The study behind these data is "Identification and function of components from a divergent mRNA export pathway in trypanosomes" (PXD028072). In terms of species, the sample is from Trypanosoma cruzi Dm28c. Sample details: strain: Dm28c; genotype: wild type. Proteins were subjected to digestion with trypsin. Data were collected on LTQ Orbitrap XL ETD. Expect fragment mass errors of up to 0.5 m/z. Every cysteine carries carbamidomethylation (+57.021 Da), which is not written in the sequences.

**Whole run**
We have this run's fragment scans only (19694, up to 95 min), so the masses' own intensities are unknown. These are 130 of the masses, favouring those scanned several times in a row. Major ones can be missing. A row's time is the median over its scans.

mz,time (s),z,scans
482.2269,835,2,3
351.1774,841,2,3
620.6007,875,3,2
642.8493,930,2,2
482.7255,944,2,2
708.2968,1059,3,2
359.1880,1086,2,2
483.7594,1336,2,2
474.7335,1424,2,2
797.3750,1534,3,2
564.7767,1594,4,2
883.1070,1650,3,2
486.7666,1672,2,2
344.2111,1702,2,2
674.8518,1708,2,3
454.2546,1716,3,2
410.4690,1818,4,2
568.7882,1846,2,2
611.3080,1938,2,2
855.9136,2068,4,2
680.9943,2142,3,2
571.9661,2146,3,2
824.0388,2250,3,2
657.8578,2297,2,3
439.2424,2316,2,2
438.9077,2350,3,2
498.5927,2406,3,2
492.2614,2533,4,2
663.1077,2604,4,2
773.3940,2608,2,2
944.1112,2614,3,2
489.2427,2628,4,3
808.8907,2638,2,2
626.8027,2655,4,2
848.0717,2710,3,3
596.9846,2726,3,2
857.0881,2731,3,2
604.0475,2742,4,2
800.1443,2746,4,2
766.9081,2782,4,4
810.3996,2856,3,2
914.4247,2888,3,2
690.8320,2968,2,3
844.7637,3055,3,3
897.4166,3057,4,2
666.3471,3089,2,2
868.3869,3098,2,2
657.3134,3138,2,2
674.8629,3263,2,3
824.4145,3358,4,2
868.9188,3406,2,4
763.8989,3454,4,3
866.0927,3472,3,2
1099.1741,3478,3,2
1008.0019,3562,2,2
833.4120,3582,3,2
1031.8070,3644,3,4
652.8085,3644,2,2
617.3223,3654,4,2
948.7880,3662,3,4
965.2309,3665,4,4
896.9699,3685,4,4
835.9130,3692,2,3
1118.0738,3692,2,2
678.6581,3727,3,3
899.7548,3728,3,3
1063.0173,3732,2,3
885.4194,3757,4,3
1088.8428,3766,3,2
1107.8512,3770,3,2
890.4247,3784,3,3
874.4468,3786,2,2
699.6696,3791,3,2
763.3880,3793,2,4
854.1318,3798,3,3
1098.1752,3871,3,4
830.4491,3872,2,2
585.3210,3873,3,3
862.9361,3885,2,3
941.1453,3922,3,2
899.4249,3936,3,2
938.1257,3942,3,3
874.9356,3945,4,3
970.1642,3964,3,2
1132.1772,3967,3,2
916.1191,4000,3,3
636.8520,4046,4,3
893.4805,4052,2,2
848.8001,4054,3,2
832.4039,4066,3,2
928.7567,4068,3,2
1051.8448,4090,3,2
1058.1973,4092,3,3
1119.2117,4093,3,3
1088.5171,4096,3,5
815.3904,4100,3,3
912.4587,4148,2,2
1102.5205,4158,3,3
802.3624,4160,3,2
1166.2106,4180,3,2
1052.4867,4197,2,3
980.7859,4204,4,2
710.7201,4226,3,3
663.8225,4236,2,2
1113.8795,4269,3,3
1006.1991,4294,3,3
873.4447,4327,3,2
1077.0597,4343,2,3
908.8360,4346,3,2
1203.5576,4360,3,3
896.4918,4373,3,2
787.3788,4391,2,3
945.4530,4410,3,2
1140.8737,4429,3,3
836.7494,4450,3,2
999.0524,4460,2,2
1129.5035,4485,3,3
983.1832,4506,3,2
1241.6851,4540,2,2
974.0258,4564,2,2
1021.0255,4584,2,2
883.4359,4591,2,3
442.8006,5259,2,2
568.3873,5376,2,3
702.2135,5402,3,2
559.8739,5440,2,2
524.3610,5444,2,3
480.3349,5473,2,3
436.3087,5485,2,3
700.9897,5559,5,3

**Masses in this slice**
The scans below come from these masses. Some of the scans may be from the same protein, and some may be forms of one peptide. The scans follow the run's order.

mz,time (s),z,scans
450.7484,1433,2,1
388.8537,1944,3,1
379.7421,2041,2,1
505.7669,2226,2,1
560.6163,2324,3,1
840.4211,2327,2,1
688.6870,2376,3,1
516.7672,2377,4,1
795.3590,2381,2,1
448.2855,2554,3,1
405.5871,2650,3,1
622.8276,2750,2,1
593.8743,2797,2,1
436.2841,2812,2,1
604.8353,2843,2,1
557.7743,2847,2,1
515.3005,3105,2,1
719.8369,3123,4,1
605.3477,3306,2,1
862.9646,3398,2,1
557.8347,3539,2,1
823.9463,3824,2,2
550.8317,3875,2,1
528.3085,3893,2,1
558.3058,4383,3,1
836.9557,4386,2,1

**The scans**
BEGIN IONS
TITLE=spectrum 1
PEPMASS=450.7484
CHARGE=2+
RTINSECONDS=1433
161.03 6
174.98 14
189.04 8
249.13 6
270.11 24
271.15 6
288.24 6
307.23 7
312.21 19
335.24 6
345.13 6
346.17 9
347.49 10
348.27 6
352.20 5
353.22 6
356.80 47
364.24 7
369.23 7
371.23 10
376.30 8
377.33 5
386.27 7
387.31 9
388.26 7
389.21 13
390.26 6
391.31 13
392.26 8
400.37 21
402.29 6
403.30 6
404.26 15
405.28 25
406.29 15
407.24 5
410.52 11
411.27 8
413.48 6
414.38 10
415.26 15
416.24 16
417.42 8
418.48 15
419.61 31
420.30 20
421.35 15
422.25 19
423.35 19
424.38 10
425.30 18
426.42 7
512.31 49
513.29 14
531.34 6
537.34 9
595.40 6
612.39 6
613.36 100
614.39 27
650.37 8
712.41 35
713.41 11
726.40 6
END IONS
Fragment assignments:
- 613.36: y5
- 512.31: y4
- 356.80: y6++
- 712.41: y6
- 614.39: y5 13C
- 270.11: b3-H2O
- 400.37: y7++
- 312.21: y2
- 425.30: y3
- 513.29: y4 13C
- 389.21: b4
- 713.41: y6 13C
- 371.23: b4-H2O
- 189.04: b2
- 307.23: y5++
- 426.42: y3 13C
- 288.24: b3
- 726.40: b7
- 161.03: a2
- 595.40: y5-H2O
Call: TSVTSIHR
Estimated confidence: secure

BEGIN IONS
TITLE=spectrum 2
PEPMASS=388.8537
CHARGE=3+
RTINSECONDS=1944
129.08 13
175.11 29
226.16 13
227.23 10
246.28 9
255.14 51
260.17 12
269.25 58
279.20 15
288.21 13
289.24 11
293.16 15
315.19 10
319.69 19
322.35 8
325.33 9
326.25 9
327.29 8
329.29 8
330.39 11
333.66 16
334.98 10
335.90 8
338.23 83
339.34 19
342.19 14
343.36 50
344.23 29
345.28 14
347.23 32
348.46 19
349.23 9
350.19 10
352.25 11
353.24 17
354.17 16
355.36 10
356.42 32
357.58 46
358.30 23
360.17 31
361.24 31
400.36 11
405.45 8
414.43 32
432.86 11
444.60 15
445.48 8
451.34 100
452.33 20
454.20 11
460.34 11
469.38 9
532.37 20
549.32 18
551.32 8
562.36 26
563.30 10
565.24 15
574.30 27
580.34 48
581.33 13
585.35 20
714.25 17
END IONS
Fragment assignments:
- 451.34: y3
- 338.23: y2
- 580.34: y4
- 357.58: b7++
- 414.43: b8++
- 356.42: y5++
- 175.11: y1
- 562.36: y4-H2O
- 452.33: y3 13C
- 585.35: b6
- 714.25: b7
- 293.16: b6++
- 581.33: y4 13C
- 454.20: b5
Call: GSHTAMELYR
Estimated confidence: secure

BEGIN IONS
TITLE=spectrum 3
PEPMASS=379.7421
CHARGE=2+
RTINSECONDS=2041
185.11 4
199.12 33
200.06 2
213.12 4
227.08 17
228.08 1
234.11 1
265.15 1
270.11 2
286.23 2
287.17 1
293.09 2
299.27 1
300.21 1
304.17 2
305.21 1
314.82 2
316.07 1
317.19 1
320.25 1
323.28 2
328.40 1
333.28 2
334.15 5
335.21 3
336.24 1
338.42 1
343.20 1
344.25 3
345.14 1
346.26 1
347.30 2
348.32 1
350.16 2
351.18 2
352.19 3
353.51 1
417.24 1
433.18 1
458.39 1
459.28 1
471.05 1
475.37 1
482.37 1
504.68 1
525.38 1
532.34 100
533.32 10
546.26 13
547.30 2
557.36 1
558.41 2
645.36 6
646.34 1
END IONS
Fragment assignments:
- 532.34: y5
- 199.12: a2
- 227.08: b2
- 533.32: y5 13C
- 645.36: y6
- 347.30: y3
- 646.34: y6 13C
Call: LIGQLSK
Estimated confidence: secure

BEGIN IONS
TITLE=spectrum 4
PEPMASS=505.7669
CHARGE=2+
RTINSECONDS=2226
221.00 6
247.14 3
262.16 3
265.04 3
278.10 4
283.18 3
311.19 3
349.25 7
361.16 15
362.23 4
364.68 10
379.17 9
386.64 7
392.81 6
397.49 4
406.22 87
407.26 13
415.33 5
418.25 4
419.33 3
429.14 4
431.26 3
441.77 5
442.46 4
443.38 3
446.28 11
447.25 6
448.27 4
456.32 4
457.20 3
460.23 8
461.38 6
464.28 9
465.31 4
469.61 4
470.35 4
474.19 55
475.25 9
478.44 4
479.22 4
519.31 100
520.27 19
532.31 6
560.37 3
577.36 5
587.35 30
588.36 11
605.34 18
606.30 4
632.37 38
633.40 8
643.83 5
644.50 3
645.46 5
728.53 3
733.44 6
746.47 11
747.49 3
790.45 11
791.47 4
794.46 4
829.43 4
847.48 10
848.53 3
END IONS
Fragment assignments:
- 519.31: y5
- 406.22: y4
- 474.19: b5-H2O
- 632.37: y6
- 587.35: b6-H2O
- 520.27: y5 13C
- 605.34: b6
- 361.16: b4-H2O
- 407.26: y4 13C
- 588.36: b6-H2O 13C
- 790.45: y8
- 847.48: y9
- 475.25: b5-H2O 13C
- 464.28: a5
- 379.17: b4
- 633.40: y6 13C
- 349.25: y3
- 733.44: y7
- 577.36: a6
- 606.30: b6 13C
- 829.43: y9-H2O
- 791.47: y8 13C
- 362.23: b4-H2O 13C
- 278.10: b3
- 262.16: y2
- 848.53: y9 13C
Call: YGGTILGSSR
Estimated confidence: secure

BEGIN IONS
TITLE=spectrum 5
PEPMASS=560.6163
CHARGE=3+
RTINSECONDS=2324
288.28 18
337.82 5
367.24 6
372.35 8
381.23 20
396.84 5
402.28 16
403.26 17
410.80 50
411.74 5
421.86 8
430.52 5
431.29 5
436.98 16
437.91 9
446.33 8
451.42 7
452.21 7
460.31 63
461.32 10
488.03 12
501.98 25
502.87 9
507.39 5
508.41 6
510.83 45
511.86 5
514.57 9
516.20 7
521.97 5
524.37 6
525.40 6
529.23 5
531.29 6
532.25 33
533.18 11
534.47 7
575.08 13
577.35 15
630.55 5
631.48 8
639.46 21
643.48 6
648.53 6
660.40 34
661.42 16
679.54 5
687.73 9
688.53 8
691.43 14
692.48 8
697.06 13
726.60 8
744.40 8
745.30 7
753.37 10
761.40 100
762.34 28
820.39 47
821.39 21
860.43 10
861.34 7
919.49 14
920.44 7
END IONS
Fragment assignments:
- 761.40: y6
- 460.31: b9++
- 410.80: b8++
- 820.39: b8
- 510.83: b10++
- 660.40: y5
- 532.25: y4
- 762.34: y6 13C
- 501.98: b10-H2O++
- 821.39: b8 13C
- 639.46: b12++
- 381.23: y6++
- 288.28: y2
- 403.26: y3
- 661.42: y5 13C
- 577.35: b6
- 919.49: b9
- 691.43: b7
- 697.06: b13++
- 575.08: b11++
- 533.18: y4 13C
- 860.43: y7
- 753.37: b14++
- 446.33: b5-H2O
- 744.40: y6-NH3 or b14-H2O++
- 421.86: y7-H2O++
- 692.48: b7 13C
- 861.34: y7 13C
- 920.44: b9 13C
- 367.24: b4
Call: SHAAPLNEVTQEDLR
Estimated confidence: secure

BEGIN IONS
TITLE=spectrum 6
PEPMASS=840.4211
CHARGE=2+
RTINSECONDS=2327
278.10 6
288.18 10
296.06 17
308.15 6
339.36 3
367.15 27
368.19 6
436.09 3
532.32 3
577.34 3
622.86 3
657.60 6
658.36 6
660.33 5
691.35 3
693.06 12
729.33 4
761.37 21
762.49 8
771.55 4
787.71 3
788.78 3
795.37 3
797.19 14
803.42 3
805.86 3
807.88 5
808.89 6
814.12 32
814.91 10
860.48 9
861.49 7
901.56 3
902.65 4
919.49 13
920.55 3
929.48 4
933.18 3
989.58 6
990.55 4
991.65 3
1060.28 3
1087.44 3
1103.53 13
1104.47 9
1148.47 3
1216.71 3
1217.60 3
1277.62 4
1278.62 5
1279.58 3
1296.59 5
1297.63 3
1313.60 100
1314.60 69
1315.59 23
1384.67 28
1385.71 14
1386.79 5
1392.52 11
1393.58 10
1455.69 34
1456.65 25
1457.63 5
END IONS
The same neutral mass as scan 5, at another charge and at about the same time. Shared peaks include that scan's b6, b7, b9, y2, y4, y5, y6 and y7.
Fragment assignments:
- 1313.60: y11
- 1314.60: y11 13C
- 1455.69: y13
- 1384.67: y12
- 367.15: b4
- 1456.65: y13 13C
- 761.37: y6
- 296.06: b3
- 1385.71: y12 13C
- 797.19: y14++
- 919.49: b9
- 1103.53: y9
- 693.06: y12++
- 1392.52: b13
- 288.18: y2
- 1393.58: b13 13C
- 860.48: y7
- 1104.47: y9 13C
- 762.49: y6 13C
- 989.58: y8
- 368.19: b4 13C
- 278.10: b3-H2O
- 1296.59: y11-NH3
- 660.33: y5
- 1277.62: b12
- 990.55: y8 13C
- 532.32: y4
- 577.34: b6
- 920.55: b9 13C
- 691.35: b7
- 803.42: b8-NH3
- 1297.63: y11-NH3 13C
- 1216.71: y10
- 901.56: b9-H2O
- 1148.47: b11
Call: SHAAPLNEVTQEDLR
Estimated confidence: secure

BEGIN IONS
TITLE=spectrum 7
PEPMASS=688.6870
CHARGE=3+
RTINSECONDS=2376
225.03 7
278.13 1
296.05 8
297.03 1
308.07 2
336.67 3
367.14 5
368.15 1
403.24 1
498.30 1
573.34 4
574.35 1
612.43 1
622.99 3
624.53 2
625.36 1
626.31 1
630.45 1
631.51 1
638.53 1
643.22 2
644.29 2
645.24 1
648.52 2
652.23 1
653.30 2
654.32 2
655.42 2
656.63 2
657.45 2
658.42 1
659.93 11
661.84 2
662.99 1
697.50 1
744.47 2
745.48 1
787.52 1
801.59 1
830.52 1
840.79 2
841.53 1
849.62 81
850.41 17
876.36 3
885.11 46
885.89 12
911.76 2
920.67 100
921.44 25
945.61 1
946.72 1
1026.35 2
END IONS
Against scan 6, this peptide measures about 384.21 Da heavier. The peaks in common include scan 6's b3 and b4. Moved by the same mass, divided by the ion's charge: that scan's y12++ to 885.11 (y15++ here).
Fragment assignments:
- 920.67: y16++
- 849.62: y14++
- 885.11: y15++
- 659.93: y17+++
- 296.05: b3
- 225.03: b2
- 367.14: b4
- 573.34: y9++
- 336.67: y5++
- 622.99: y10++
- 655.42: y5-NH3
- 654.32: y5-H2O
- 368.15: b4 13C
Call: SHAAPLNEVTQEDLRVER
Estimated confidence: secure

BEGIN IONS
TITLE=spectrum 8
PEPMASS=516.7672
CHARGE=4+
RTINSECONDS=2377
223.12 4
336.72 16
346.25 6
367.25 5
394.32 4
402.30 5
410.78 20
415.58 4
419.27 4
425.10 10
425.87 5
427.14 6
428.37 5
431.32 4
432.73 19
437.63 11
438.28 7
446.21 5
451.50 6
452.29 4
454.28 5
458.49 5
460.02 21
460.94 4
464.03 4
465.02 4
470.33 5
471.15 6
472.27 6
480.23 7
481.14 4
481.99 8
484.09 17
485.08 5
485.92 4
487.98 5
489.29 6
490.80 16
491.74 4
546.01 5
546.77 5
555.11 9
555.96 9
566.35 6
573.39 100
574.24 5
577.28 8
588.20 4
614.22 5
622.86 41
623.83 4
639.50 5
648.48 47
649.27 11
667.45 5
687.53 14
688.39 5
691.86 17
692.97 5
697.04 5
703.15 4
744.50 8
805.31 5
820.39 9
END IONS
The same neutral mass as scan 7, in a different charge state and at about the same time. The peaks in common include that scan's b4, y5++, y9++ and y10++.
Fragment assignments:
- 573.39: y9++
- 622.86: y10++
- 460.02: b9++
- 410.78: b8++
- 336.72: y5++
- 687.53: y11++
- 820.39: b8
- 577.28: b6
- 367.25: b4
Call: SHAAPLNEVTQEDLRVER
Estimated confidence: secure

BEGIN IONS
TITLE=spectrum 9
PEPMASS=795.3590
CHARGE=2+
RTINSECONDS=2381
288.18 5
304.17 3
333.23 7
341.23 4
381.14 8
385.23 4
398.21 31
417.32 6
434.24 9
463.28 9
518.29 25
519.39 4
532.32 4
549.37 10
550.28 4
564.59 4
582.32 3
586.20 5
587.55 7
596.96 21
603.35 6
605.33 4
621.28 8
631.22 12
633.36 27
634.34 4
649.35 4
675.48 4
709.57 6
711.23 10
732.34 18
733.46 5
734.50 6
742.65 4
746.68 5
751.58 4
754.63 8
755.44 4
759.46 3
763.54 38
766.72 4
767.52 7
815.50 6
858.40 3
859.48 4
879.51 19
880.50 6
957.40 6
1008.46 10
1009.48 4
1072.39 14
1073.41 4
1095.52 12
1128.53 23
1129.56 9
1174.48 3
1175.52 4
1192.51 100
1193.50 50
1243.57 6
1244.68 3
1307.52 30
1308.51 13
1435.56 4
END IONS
Fragment assignments:
- 1192.51: y10
- 1193.50: y10 13C
- 398.21: b4
- 1307.52: y11
- 633.36: y5
- 518.29: y4
- 596.96: y10++
- 879.51: y7
- 732.34: y6
- 1072.39: b10
- 1308.51: y11 13C
- 1095.52: y9
- 711.23: b7
- 1008.46: y8
- 381.14: b4-NH3
- 880.50: y7 13C
- 957.40: b9
- 417.32: y3
- 733.46: y6 13C
- 519.39: y4 13C
- 1009.48: y8 13C
- 1073.41: b10 13C
- 634.34: y5 13C
- 1175.52: y10-NH3
- 1435.56: y12
- 582.32: b6
- 1174.48: y10-H2O
- 304.17: y2
- 858.40: b8
Call: GPQDPSEM[Oxidation]VDTLER
Estimated confidence: secure

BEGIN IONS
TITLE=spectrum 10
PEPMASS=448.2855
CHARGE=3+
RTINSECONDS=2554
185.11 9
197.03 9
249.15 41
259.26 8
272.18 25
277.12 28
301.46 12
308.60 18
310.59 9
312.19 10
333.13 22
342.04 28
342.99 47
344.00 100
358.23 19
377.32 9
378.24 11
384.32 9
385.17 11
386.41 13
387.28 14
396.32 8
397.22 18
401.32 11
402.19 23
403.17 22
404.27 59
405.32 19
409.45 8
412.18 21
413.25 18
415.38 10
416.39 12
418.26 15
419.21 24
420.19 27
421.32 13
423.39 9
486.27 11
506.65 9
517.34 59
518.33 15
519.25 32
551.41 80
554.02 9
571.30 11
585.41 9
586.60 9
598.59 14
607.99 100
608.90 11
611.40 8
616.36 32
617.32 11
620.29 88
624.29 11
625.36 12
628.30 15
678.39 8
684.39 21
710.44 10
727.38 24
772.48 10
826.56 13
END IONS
Fragment assignments:
- 607.99: y11++
- 551.41: y10++
- 517.34: y4
- 404.27: y3
- 616.36: y5
- 727.38: b7
- 405.32: y3 13C
- 358.23: y6++
- 628.30: b6
- 518.33: y4 13C
- 571.30: b5
- 617.32: y5 13C
- 772.48: y7
Call: KLTDIGVVLTKR
Estimated confidence: secure

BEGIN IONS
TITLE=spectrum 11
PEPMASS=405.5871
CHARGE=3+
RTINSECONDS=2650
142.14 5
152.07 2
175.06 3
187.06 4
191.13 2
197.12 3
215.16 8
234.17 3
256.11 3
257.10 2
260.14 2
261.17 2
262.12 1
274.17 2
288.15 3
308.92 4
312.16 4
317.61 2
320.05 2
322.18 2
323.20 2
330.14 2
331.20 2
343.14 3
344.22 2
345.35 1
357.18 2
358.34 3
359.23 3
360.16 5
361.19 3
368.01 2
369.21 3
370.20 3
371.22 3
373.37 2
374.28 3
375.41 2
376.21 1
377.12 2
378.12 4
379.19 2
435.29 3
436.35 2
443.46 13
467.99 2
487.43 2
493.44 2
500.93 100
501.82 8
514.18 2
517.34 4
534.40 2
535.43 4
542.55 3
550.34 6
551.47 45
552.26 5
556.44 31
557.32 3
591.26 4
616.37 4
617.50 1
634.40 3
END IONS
Compared with scan 10, this peptide measures about 128.10 Da lighter. The peaks in common include scan 10's y4, y5, y6++ and y10++.
Fragment assignments:
- 500.93: y9++
- 551.47: y10++
- 443.46: y8++
- 215.16: b2
- 616.37: y5
- 312.16: b3-H2O
- 517.34: y4
- 175.06: y1
- 197.12: b2-H2O
- 358.34: y6++
- 330.14: b3
- 617.50: y5 13C
Call: LTDIGVVLTKR
Estimated confidence: secure

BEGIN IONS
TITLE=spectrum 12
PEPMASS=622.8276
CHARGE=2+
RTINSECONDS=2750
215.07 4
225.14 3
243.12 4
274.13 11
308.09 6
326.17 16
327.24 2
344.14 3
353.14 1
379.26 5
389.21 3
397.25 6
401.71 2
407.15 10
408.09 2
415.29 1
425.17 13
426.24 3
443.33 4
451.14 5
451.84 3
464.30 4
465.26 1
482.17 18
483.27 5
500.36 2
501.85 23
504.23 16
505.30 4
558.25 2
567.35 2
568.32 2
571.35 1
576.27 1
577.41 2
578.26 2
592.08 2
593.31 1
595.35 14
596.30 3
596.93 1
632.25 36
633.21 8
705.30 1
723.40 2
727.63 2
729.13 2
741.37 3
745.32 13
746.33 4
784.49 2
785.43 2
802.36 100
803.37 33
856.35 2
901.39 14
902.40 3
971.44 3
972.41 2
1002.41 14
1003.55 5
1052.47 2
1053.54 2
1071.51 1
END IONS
Fragment assignments:
- 802.36: y7
- 632.25: y5
- 803.37: y7 13C
- 501.85: y9++
- 482.17: b5-H2O
- 326.17: b3-H2O
- 504.23: y4
- 901.39: y8
- 595.35: b6-H2O
- 1002.41: y9
- 425.17: b4-H2O
- 745.32: y6
- 274.13: y2
- 633.21: y5 13C
- 483.27: b5-H2O 13C
- 1003.55: y9 13C
- 451.14: y8++
- 746.33: y6 13C
- 443.33: b4
- 505.30: y4 13C
- 243.12: b2
- 215.07: a2
- 971.44: b9
- 902.40: y8 13C
- 389.21: y3
- 225.14: b2-H2O
- 426.24: b4-H2O 13C
- 344.14: b3
- 741.37: b7
- 401.71: y7++
- 723.40: b7-H2O
- 856.35: b8
- 972.41: b9 13C
Call: EITVGLQDDVR
Estimated confidence: secure

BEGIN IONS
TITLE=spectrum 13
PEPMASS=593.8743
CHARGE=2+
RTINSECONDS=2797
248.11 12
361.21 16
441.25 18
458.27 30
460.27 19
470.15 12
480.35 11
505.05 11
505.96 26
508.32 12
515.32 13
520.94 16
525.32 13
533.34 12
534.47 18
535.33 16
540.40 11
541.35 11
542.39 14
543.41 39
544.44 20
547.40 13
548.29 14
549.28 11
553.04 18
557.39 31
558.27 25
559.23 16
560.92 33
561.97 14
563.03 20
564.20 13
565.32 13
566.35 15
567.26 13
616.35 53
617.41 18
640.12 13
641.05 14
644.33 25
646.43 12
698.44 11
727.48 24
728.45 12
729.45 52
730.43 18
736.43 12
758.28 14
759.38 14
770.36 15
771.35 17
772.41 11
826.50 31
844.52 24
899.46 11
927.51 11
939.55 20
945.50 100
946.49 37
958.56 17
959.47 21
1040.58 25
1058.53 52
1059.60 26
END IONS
Relative to scan 10, the neutral mass is about 156.10 Da lighter. Shared peaks include scan 10's b7. Shifted by that mass: that scan's y3 to 248.11 (y2 here), y4 to 361.21 (y3 here), y5 to 460.27 (y4 here), y7 to 616.35 (y6 here).
Fragment assignments:
- 945.50: y9
- 616.35: y6
- 729.45: y7
- 1058.53: y10
- 946.49: y9 13C
- 826.50: b8
- 458.27: b4
- 1059.60: y10 13C
- 1040.58: b10
- 844.52: y8
- 727.48: b7
- 939.55: b9
- 460.27: y4
- 441.25: b4-NH3
- 730.43: y7 13C
- 617.41: y6 13C
- 361.21: y3
- 728.45: b7 13C
- 248.11: y2
- 927.51: y9-H2O
Call: KLTDIGVVLTK
Estimated confidence: secure

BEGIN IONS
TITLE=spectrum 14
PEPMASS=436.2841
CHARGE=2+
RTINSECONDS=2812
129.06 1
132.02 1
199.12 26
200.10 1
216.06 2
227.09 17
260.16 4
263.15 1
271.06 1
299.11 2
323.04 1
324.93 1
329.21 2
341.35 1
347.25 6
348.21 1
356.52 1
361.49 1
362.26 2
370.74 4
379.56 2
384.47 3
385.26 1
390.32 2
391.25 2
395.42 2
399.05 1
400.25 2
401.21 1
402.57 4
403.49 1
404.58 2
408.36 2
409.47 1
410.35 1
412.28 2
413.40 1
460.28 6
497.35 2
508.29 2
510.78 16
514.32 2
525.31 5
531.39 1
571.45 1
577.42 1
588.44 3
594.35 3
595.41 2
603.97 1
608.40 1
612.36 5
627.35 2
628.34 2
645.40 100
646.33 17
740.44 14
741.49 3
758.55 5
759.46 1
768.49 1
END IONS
Compared with scan 3, this peptide measures about 113.08 Da heavier. The peaks in common include that scan's b2. Moved by the same mass: scan 3's y3 to 460.28 (y4 here), y5 to 645.40 (y6 here), y6 to 758.55 (y7 here).
Fragment assignments:
- 645.40: y6
- 199.12: a2
- 646.33: y6 13C
- 227.09: b2
- 740.44: b7
- 460.28: y4
- 347.25: y3
- 525.31: b5
- 758.55: y7
- 612.36: b6
- 260.16: y2
- 594.35: b6-H2O
- 588.44: y5
- 759.46: y7 13C
Call: LIGQLSKL
Estimated confidence: secure

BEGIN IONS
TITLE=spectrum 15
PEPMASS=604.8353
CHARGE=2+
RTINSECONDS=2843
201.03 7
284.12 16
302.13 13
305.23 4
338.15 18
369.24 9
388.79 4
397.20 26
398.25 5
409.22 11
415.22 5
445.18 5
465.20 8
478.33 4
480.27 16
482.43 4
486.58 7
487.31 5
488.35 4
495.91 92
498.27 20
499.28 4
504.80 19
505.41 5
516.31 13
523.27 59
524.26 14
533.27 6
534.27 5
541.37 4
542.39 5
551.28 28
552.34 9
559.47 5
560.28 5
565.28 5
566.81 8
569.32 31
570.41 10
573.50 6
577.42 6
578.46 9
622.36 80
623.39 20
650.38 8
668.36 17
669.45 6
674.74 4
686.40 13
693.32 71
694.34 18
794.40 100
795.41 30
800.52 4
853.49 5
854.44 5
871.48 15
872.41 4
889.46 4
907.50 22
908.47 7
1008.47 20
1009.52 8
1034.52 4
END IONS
Fragment assignments:
- 794.40: y7
- 495.91: y9-H2O++
- 622.36: y5
- 693.32: y6
- 523.27: y4
- 569.32: b6-H2O
- 795.41: y7 13C
- 397.20: b4-H2O
- 907.50: y8
- 1008.47: y9
- 498.27: b5-H2O
- 623.39: y5 13C
- 504.80: y9++
- 694.34: y6 13C
- 338.15: y2
- 668.36: b7-H2O
- 284.12: b3-H2O
- 871.48: b9
- 524.26: y4 13C
- 302.13: b3
- 686.40: b7
- 516.31: b5
- 409.22: y3
- 570.41: b6-H2O 13C
- 1009.52: y9 13C
- 201.03: b2
- 908.47: y8 13C
- 669.45: b7-H2O 13C
- 398.25: b4-H2O 13C
- 853.49: b9-H2O
- 415.22: b4
- 889.46: y8-H2O
- 800.52: b8
- 872.41: b9 13C
- 499.28: b5-H2O 13C
- 1034.52: b10
Call: SLTLTAVNAYR
Estimated confidence: secure

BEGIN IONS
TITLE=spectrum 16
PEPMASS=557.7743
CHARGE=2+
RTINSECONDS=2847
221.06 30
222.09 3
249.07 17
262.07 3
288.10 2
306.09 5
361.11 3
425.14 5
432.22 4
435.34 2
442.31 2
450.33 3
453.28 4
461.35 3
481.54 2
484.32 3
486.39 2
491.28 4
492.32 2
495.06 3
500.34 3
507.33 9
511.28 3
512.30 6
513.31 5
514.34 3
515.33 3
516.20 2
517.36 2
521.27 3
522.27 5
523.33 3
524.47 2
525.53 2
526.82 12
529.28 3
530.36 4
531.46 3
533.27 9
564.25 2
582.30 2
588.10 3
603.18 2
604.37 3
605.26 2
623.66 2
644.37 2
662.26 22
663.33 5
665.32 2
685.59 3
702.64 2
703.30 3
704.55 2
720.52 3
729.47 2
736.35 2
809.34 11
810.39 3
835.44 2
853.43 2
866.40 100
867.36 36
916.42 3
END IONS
Fragment assignments:
- 866.40: y8
- 867.36: y8 13C
- 221.06: a2
- 662.26: y6
- 249.07: b2
- 809.34: y7
- 533.27: y5
- 507.33: y9++
- 306.09: b3
- 663.33: y6 13C
- 425.14: a4
- 432.22: y4
- 453.28: b4
- 515.33: y5-H2O
- 262.07: y2
- 810.39: y7 13C
- 361.11: y3
- 853.43: b8
- 644.37: y6-H2O
- 835.44: b8-H2O
- 665.32: b6-H2O
- 564.25: b5-H2O
- 288.10: b3-H2O
- 736.35: b7-H2O
- 582.30: b5
Call: TFGFETAVDK
Estimated confidence: secure

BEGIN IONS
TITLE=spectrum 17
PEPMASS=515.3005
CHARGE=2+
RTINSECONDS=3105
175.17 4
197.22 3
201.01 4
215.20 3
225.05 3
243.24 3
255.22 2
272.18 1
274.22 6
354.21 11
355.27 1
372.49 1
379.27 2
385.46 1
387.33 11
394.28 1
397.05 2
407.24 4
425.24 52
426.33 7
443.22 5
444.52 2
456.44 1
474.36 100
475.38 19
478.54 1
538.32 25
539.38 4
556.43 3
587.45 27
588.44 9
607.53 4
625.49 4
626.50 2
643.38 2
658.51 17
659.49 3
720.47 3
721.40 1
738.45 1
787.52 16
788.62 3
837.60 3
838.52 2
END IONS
Fragment assignments:
- 474.36: y4
- 425.24: b4-H2O
- 587.45: y5
- 538.32: b5-H2O
- 475.38: y4 13C
- 658.51: y6
- 787.52: y7
- 354.21: b3-H2O
- 387.33: y3
- 588.44: y5 13C
- 426.33: b4-H2O 13C
- 274.22: y2
- 443.22: b4
- 539.38: b5-H2O 13C
- 625.49: b6-H2O
- 175.17: y1
- 659.49: y6 13C
- 837.60: b8-H2O
- 243.24: b2
- 788.62: y7 13C
- 556.43: b5
- 225.05: b2-H2O
- 215.20: a2
- 643.38: b6
- 626.50: b6-H2O 13C
- 838.52: b8-H2O 13C
- 355.27: b3-H2O 13C
- 738.45: b7-H2O
Call: ELEAISLVR
Estimated confidence: secure

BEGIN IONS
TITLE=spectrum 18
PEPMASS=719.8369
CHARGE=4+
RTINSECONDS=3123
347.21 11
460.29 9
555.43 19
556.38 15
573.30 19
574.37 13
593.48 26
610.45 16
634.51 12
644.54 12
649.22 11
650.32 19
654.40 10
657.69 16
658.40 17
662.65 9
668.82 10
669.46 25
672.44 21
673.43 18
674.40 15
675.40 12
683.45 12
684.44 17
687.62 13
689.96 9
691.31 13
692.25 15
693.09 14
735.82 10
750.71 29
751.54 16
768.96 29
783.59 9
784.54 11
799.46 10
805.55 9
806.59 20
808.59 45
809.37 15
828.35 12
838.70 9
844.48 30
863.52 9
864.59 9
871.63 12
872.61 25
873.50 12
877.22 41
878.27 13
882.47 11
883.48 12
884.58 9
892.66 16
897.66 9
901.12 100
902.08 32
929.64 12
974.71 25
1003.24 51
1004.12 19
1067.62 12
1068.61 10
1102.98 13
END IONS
Fragment assignments:
- 901.12: y18++
- 1003.24: y20++
- 808.59: y16++
- 877.22: y26+++
- 844.48: y25+++ or a8
- 974.71: y19++
- 872.61: y17++ or b8
- 672.44: b6
- 573.30: b5
- 1102.98: y22++
- 929.64: b9
- 1067.62: y21++
- 347.21: b3
- 654.40: b6-H2O
- 460.29: b4
Call: SCVIIVAEGFGQDWEGGTGGHDASGNKK
Estimated confidence: probable

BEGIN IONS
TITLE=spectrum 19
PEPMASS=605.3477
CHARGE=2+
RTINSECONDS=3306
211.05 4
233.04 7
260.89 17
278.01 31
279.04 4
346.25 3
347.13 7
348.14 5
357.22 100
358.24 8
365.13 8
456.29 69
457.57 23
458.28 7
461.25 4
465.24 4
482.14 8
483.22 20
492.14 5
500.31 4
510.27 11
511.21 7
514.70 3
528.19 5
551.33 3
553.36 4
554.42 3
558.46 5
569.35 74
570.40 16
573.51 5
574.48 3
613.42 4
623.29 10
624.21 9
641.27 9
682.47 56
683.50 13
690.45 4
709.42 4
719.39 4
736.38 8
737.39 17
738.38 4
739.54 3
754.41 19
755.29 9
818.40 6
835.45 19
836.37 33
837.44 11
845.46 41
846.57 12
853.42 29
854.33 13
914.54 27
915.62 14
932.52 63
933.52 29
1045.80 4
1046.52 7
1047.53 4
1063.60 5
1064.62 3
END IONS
Fragment assignments:
- 357.22: y3
- 569.35: y5
- 456.29: y4
- 932.52: y8
- 682.47: y6
- 845.46: y7
- 836.37: b7-NH3
- 278.01: b2
- 933.52: y8 13C
- 853.42: b7
- 914.54: y8-H2O
- 835.45: b7-H2O
- 754.41: b6
- 737.39: b6-NH3
- 570.40: y5 13C
- 915.62: y8-H2O 13C
- 683.50: y6 13C
- 854.33: b7 13C
- 846.57: y7 13C
- 510.27: b4-H2O
- 837.44: b7-NH3 13C
- 623.29: b5-H2O
- 755.29: b6 13C
- 641.27: b5
- 365.13: b3
- 736.38: b6-H2O
- 358.24: y3 13C
- 347.13: b3-H2O
- 528.19: b4
- 1063.60: b9
- 738.38: b6-NH3 13C
- 500.31: a4
- 1064.62: b9 13C
- 551.33: y5-H2O
Call: YNSYILVPIK
Estimated confidence: secure

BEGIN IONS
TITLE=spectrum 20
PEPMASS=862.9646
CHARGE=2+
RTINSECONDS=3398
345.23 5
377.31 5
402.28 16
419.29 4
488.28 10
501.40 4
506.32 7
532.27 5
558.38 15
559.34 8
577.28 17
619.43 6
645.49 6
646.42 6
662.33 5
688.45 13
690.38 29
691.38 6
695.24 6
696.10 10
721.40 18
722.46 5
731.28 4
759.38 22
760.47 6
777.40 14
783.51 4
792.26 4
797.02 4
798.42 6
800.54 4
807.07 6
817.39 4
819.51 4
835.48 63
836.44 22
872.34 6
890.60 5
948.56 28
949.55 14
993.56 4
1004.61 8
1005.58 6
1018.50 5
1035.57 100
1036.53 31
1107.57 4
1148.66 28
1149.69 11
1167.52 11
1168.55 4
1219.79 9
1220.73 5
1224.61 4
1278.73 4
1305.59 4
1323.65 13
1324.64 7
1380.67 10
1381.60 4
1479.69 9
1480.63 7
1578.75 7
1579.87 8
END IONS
Fragment assignments:
- 1035.57: y10
- 835.48: y8
- 1036.53: y10 13C
- 690.38: b7
- 1148.66: y11
- 948.56: y9
- 836.44: y8 13C
- 759.38: b8-H2O
- 721.40: y7
- 577.28: b6
- 402.28: y4
- 558.38: y6
- 949.55: y9 13C
- 777.40: b8
- 1323.65: b13
- 1149.69: y11 13C
- 1167.52: b11
- 1380.67: b14
- 488.28: b5-H2O
- 1479.69: b15
- 1219.79: y12
- 1004.61: b10
- 1579.87: b16 13C
- 506.32: b5
- 1324.64: b13 13C
- 1578.75: b16
- 1480.63: b15 13C
- 1005.58: b10 13C
- 760.47: b8-H2O 13C
- 691.38: b7 13C
- 662.33: a7
- 377.31: b4
- 890.60: b9
- 345.23: y3
- 1018.50: y10-NH3
- 722.46: y7 13C
- 1220.73: y12 13C
- 1381.60: b14 13C
- 501.40: y5
- 1168.55: b11 13C
- 1305.59: b13-H2O
- 1224.61: b12
Call: AAYAEAISLNYGVGVVK
Estimated confidence: secure

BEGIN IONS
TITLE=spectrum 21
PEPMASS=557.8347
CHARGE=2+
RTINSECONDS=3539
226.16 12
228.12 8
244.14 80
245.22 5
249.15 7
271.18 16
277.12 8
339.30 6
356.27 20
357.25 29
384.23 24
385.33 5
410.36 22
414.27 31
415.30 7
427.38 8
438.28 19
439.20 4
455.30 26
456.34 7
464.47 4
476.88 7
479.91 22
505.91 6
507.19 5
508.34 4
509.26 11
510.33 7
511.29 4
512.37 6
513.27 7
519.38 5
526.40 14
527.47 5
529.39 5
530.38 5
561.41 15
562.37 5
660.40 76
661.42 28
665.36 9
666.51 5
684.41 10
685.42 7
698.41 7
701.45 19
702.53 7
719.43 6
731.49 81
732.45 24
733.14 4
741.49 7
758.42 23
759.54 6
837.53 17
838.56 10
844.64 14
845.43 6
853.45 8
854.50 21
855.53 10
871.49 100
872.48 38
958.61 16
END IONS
Fragment assignments:
- 871.49: b9
- 731.49: y7
- 244.14: y2
- 660.40: y6
- 872.48: b9 13C
- 414.27: y4
- 357.25: y3
- 661.42: y6 13C
- 455.30: b5
- 732.45: y7 13C
- 384.23: b4
- 758.42: b8
- 479.91: y9++
- 854.50: b9-NH3
- 356.27: a4
- 438.28: b5-NH3
- 701.45: b7
- 271.18: b3
- 958.61: y9
- 561.41: y5
- 844.64: y8
- 526.40: a6
- 226.16: y2-H2O
- 855.53: b9-NH3 13C
- 684.41: b7-NH3
- 853.45: b9-H2O
- 415.30: y4 13C
- 702.53: b7 13C
- 456.34: b5 13C
- 741.49: b8-NH3
- 759.54: b8 13C
- 339.30: y3-H2O
- 385.33: b4 13C
- 562.37: y5 13C
- 529.39: y10++
- 439.20: b5-NH3 13C
Call: GVNLAVFGIPK
Estimated confidence: uncertain
Alternative assignments: GVNIAVFGIPK (uncertain)

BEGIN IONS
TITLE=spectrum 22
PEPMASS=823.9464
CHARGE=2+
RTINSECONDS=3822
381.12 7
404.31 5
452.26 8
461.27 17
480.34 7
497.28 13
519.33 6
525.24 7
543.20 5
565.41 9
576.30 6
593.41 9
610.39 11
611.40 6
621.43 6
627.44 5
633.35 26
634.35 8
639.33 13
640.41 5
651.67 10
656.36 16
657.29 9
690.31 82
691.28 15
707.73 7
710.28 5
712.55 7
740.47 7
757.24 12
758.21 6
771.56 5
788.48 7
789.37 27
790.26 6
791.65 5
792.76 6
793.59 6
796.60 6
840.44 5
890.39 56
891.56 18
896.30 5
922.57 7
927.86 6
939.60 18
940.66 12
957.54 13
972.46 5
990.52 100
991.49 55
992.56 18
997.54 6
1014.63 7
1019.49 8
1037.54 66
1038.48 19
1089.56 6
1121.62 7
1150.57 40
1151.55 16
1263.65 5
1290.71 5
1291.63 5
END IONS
Fragment assignments:
- 690.31: y7
- 1037.54: y10
- 890.39: y9
- 1150.57: y11
- 789.37: y8
- 633.35: y6
- 1038.48: y10 13C
- 939.60: b9-H2O
- 891.56: y9 13C
- 461.27: y4
- 1151.55: y11 13C
- 691.28: y7 13C
- 497.28: b5
- 957.54: b9
- 940.66: b9-H2O 13C
- 610.39: b6
- 593.41: b6-NH3
- 1019.49: y10-H2O
- 634.35: y6 13C
- 1014.63: b10
- 740.47: b7-NH3
- 480.34: b5-NH3
- 997.54: b10-NH3
- 790.26: y8 13C
- 519.33: y10++
- 576.30: y5
- 1263.65: y12
- 840.44: b8-H2O
- 404.31: y3
Call: LGVNILFTVGGDGTQR
Estimated confidence: secure

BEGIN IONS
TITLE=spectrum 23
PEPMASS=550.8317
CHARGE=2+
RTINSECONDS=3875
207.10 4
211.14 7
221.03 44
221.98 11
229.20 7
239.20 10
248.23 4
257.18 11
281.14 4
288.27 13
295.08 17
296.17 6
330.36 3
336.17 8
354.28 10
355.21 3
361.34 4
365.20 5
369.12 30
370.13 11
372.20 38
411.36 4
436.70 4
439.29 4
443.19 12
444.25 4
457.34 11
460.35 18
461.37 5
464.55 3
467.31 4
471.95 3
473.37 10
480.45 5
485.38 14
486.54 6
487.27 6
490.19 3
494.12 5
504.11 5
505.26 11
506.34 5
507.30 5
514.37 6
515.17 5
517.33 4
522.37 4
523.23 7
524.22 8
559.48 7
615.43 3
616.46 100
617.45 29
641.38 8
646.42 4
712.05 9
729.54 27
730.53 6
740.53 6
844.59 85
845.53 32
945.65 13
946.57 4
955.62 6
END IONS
Against scan 13, this peptide measures about 86.09 Da lighter. Recurring here: scan 13's y2, y3, y4, y6, y7, y8 and y9. Moved by the same mass: scan 13's b4 to 372.20 (b3 here), b7 to 641.38 (b6 here), b8 to 740.53 (b7 here).
Fragment assignments:
- 616.46: y6
- 844.59: y8
- 372.20: b3
- 845.53: y8 13C
- 617.45: y6 13C
- 729.54: y7
- 460.35: y4
- 485.38: b4
- 945.65: y9
- 257.18: b2
- 457.34: a4
- 473.37: y9++
- 354.28: b3-H2O
- 239.20: b2-H2O
- 641.38: b6
- 559.48: y5
- 229.20: a2
- 486.54: b4 13C
- 730.53: y7 13C
- 740.53: b7
- 514.37: a5
- 461.37: y4 13C
- 361.34: y3
- 946.57: y9 13C
- 467.31: b4-H2O
- 248.23: y2
Call: [Acetyl]-LTDIGVVLTK
Estimated confidence: probable

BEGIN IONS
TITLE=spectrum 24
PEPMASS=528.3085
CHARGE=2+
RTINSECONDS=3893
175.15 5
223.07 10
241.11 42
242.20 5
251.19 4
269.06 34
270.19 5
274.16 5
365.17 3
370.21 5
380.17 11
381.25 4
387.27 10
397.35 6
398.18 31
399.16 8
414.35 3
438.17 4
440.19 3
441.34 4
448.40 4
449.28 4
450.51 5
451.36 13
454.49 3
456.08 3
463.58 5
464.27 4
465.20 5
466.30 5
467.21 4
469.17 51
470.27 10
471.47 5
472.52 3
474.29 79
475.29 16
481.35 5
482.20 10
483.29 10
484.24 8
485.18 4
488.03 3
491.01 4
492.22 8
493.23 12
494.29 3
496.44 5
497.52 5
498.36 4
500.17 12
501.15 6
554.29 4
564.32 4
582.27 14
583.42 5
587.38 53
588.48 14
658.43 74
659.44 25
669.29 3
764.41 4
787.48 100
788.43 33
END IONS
Compared with scan 17, the neutral mass is about 26.02 Da heavier. Recurring here: that scan's y1, y2, y3, y4, y5, y6 and y7. Shifted by that mass: scan 17's b2 to 269.06, b4 to 469.17, b5 to 582.27, b6 to 669.29.
Fragment assignments:
- 787.48: y7
- 474.29: y4
- 658.43: y6
- 587.38: y5
- 469.17: b4
- 241.11: a2
- 269.06: b2
- 788.43: y7 13C
- 398.18: b3
- 659.44: y6 13C
- 475.29: y4 13C
- 588.48: y5 13C
- 582.27: b5
- 380.17: b3-H2O
- 470.27: b4 13C
- 387.27: y3
- 399.16: b3 13C
- 175.15: y1
- 274.16: y2
- 583.42: b5 13C
- 251.19: b2-H2O
- 554.29: a5
- 764.41: b7-H2O
- 564.32: b5-H2O
- 381.25: b3-H2O 13C
- 669.29: b6
Call: [Delta:H(2)C(2)]-ELEAISLVR
Estimated confidence: favoured

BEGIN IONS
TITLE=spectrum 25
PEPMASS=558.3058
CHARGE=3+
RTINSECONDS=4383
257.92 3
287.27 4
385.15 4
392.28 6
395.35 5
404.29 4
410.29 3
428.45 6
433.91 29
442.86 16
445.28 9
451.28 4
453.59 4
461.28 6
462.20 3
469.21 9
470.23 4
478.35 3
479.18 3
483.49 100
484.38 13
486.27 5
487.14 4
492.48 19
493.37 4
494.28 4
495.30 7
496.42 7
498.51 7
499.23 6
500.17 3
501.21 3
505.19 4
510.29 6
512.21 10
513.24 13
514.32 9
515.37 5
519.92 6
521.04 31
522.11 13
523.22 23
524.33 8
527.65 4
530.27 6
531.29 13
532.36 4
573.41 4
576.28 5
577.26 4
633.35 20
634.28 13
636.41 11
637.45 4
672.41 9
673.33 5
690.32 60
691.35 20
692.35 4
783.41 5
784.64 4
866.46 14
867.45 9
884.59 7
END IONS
Against scan 22, this peptide measures about 26.02 Da heavier. Recurring here: that scan's y3, y4, y5, y6 and y7. Shifted by that mass: scan 22's b5 to 523.22, b6 to 636.41.
Fragment assignments:
- 483.49: b9-H2O++
- 690.32: y7
- 521.04: b10++
- 433.91: b8-H2O++
- 523.22: b5
- 691.35: y7 13C
- 633.35: y6
- 492.48: b9++
- 442.86: b8++
- 866.46: b8-H2O
- 636.41: b6
- 867.45: b8-H2O 13C
- 672.41: y7-H2O
- 524.33: b5 13C
- 884.59: b8
- 461.28: y4
- 576.28: y5
- 783.41: b7
- 395.35: y8++
- 404.29: y3
- 637.45: b6 13C
- 410.29: b4
Call: [Delta:H(2)C(2)]-LGVNILFTVGGDGTQR
Estimated confidence: probable

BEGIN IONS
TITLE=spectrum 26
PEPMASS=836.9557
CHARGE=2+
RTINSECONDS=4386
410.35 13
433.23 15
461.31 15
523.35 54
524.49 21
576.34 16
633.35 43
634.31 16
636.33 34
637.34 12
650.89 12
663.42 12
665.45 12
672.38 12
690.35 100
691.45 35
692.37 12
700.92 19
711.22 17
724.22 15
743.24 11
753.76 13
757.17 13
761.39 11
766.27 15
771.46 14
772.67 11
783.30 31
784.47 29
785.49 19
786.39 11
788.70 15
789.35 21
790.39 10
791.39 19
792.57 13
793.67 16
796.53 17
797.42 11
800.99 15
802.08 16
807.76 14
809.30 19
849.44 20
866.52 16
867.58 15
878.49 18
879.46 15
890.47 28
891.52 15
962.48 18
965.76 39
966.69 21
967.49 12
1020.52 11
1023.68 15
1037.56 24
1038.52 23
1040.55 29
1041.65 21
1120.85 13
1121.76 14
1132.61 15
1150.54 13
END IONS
The same neutral mass as scan 25, in a different charge state and at about the same time. The peaks in common include that scan's b4, b5, b6, y4, y5, y6 and y7.
Fragment assignments:
- 690.35: y7
- 523.35: b5
- 633.35: y6
- 691.45: y7 13C
- 636.33: b6
- 1040.55: b10
- 890.47: y9
- 1037.56: y10
- 789.35: y8
- 524.49: b5 13C
- 1041.65: b10 13C
- 866.52: b8-H2O
- 576.34: y5
- 634.31: y6 13C
- 891.52: y9 13C
- 1132.61: y11-H2O
- 461.31: y4
- 1150.54: y11
- 410.35: b4
- 672.38: y7-H2O
- 637.34: b6 13C
- 1020.52: y10-NH3
- 790.39: y8 13C
Call: [Delta:H(2)C(2)]-LGVNILFTVGGDGTQR
Estimated confidence: probable

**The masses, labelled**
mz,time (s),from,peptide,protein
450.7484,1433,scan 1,TSVTSIHR,pfk
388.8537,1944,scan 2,GSHTAMELYR,pfk
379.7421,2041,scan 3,LIGQLSK,pfk
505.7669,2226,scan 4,YGGTILGSSR,pfk
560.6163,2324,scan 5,SHAAPLNEVTQEDLR,a variant or close relative of pfk
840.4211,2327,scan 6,SHAAPLNEVTQEDLR,a variant or close relative of pfk
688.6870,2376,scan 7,SHAAPLNEVTQEDLRVER,a variant or close relative of pfk
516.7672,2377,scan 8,SHAAPLNEVTQEDLRVER,a variant or close relative of pfk
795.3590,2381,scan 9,GPQDPSEM[Oxidation]VDTLER,a variant or close relative of pfk
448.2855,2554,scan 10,KLTDIGVVLTKR,pfk
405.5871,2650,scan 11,LTDIGVVLTKR,pfk
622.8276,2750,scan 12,EITVGLQDDVR,pfk
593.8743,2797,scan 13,KLTDIGVVLTK,pfk
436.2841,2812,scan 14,LIGQLSKL,pfk
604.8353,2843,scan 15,SLTLTAVNAYR,pfk
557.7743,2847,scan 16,TFGFETAVDK,pfk
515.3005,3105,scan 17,ELEAISLVR,pfk
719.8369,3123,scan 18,SCVIIVAEGFGQDWEGGTGGHDASGNKK,pfk
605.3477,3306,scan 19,YNSYILVPIK,pfk
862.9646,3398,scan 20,AAYAEAISLNYGVGVVK,pfk
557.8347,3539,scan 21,GVNLAVFGIPK (I or L uncertain),a variant or close relative of pfk
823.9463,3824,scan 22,LGVNILFTVGGDGTQR,pfk
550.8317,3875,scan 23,[Acetyl]-LTDIGVVLTK,pfk
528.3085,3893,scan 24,[Delta:H(2)C(2)]-ELEAISLVR (uncertain),"pfk, if the peptide is right"
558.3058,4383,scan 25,[Delta:H(2)C(2)]-LGVNILFTVGGDGTQR,pfk
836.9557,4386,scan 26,[Delta:H(2)C(2)]-LGVNILFTVGGDGTQR,pfk

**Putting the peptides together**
- Scans 1, 2, 3, 4, 5, 6, 7, 8, 9, 10, 11, 12, 13, 14, 15, 16, 17, 18, 19, 20, 21, 22, 23, 25 and 26: 21 peptides of ATP-dependent 6-phosphofructokinase (pfk, Q4E657) or of its close relatives. Scan 24 may belong here too.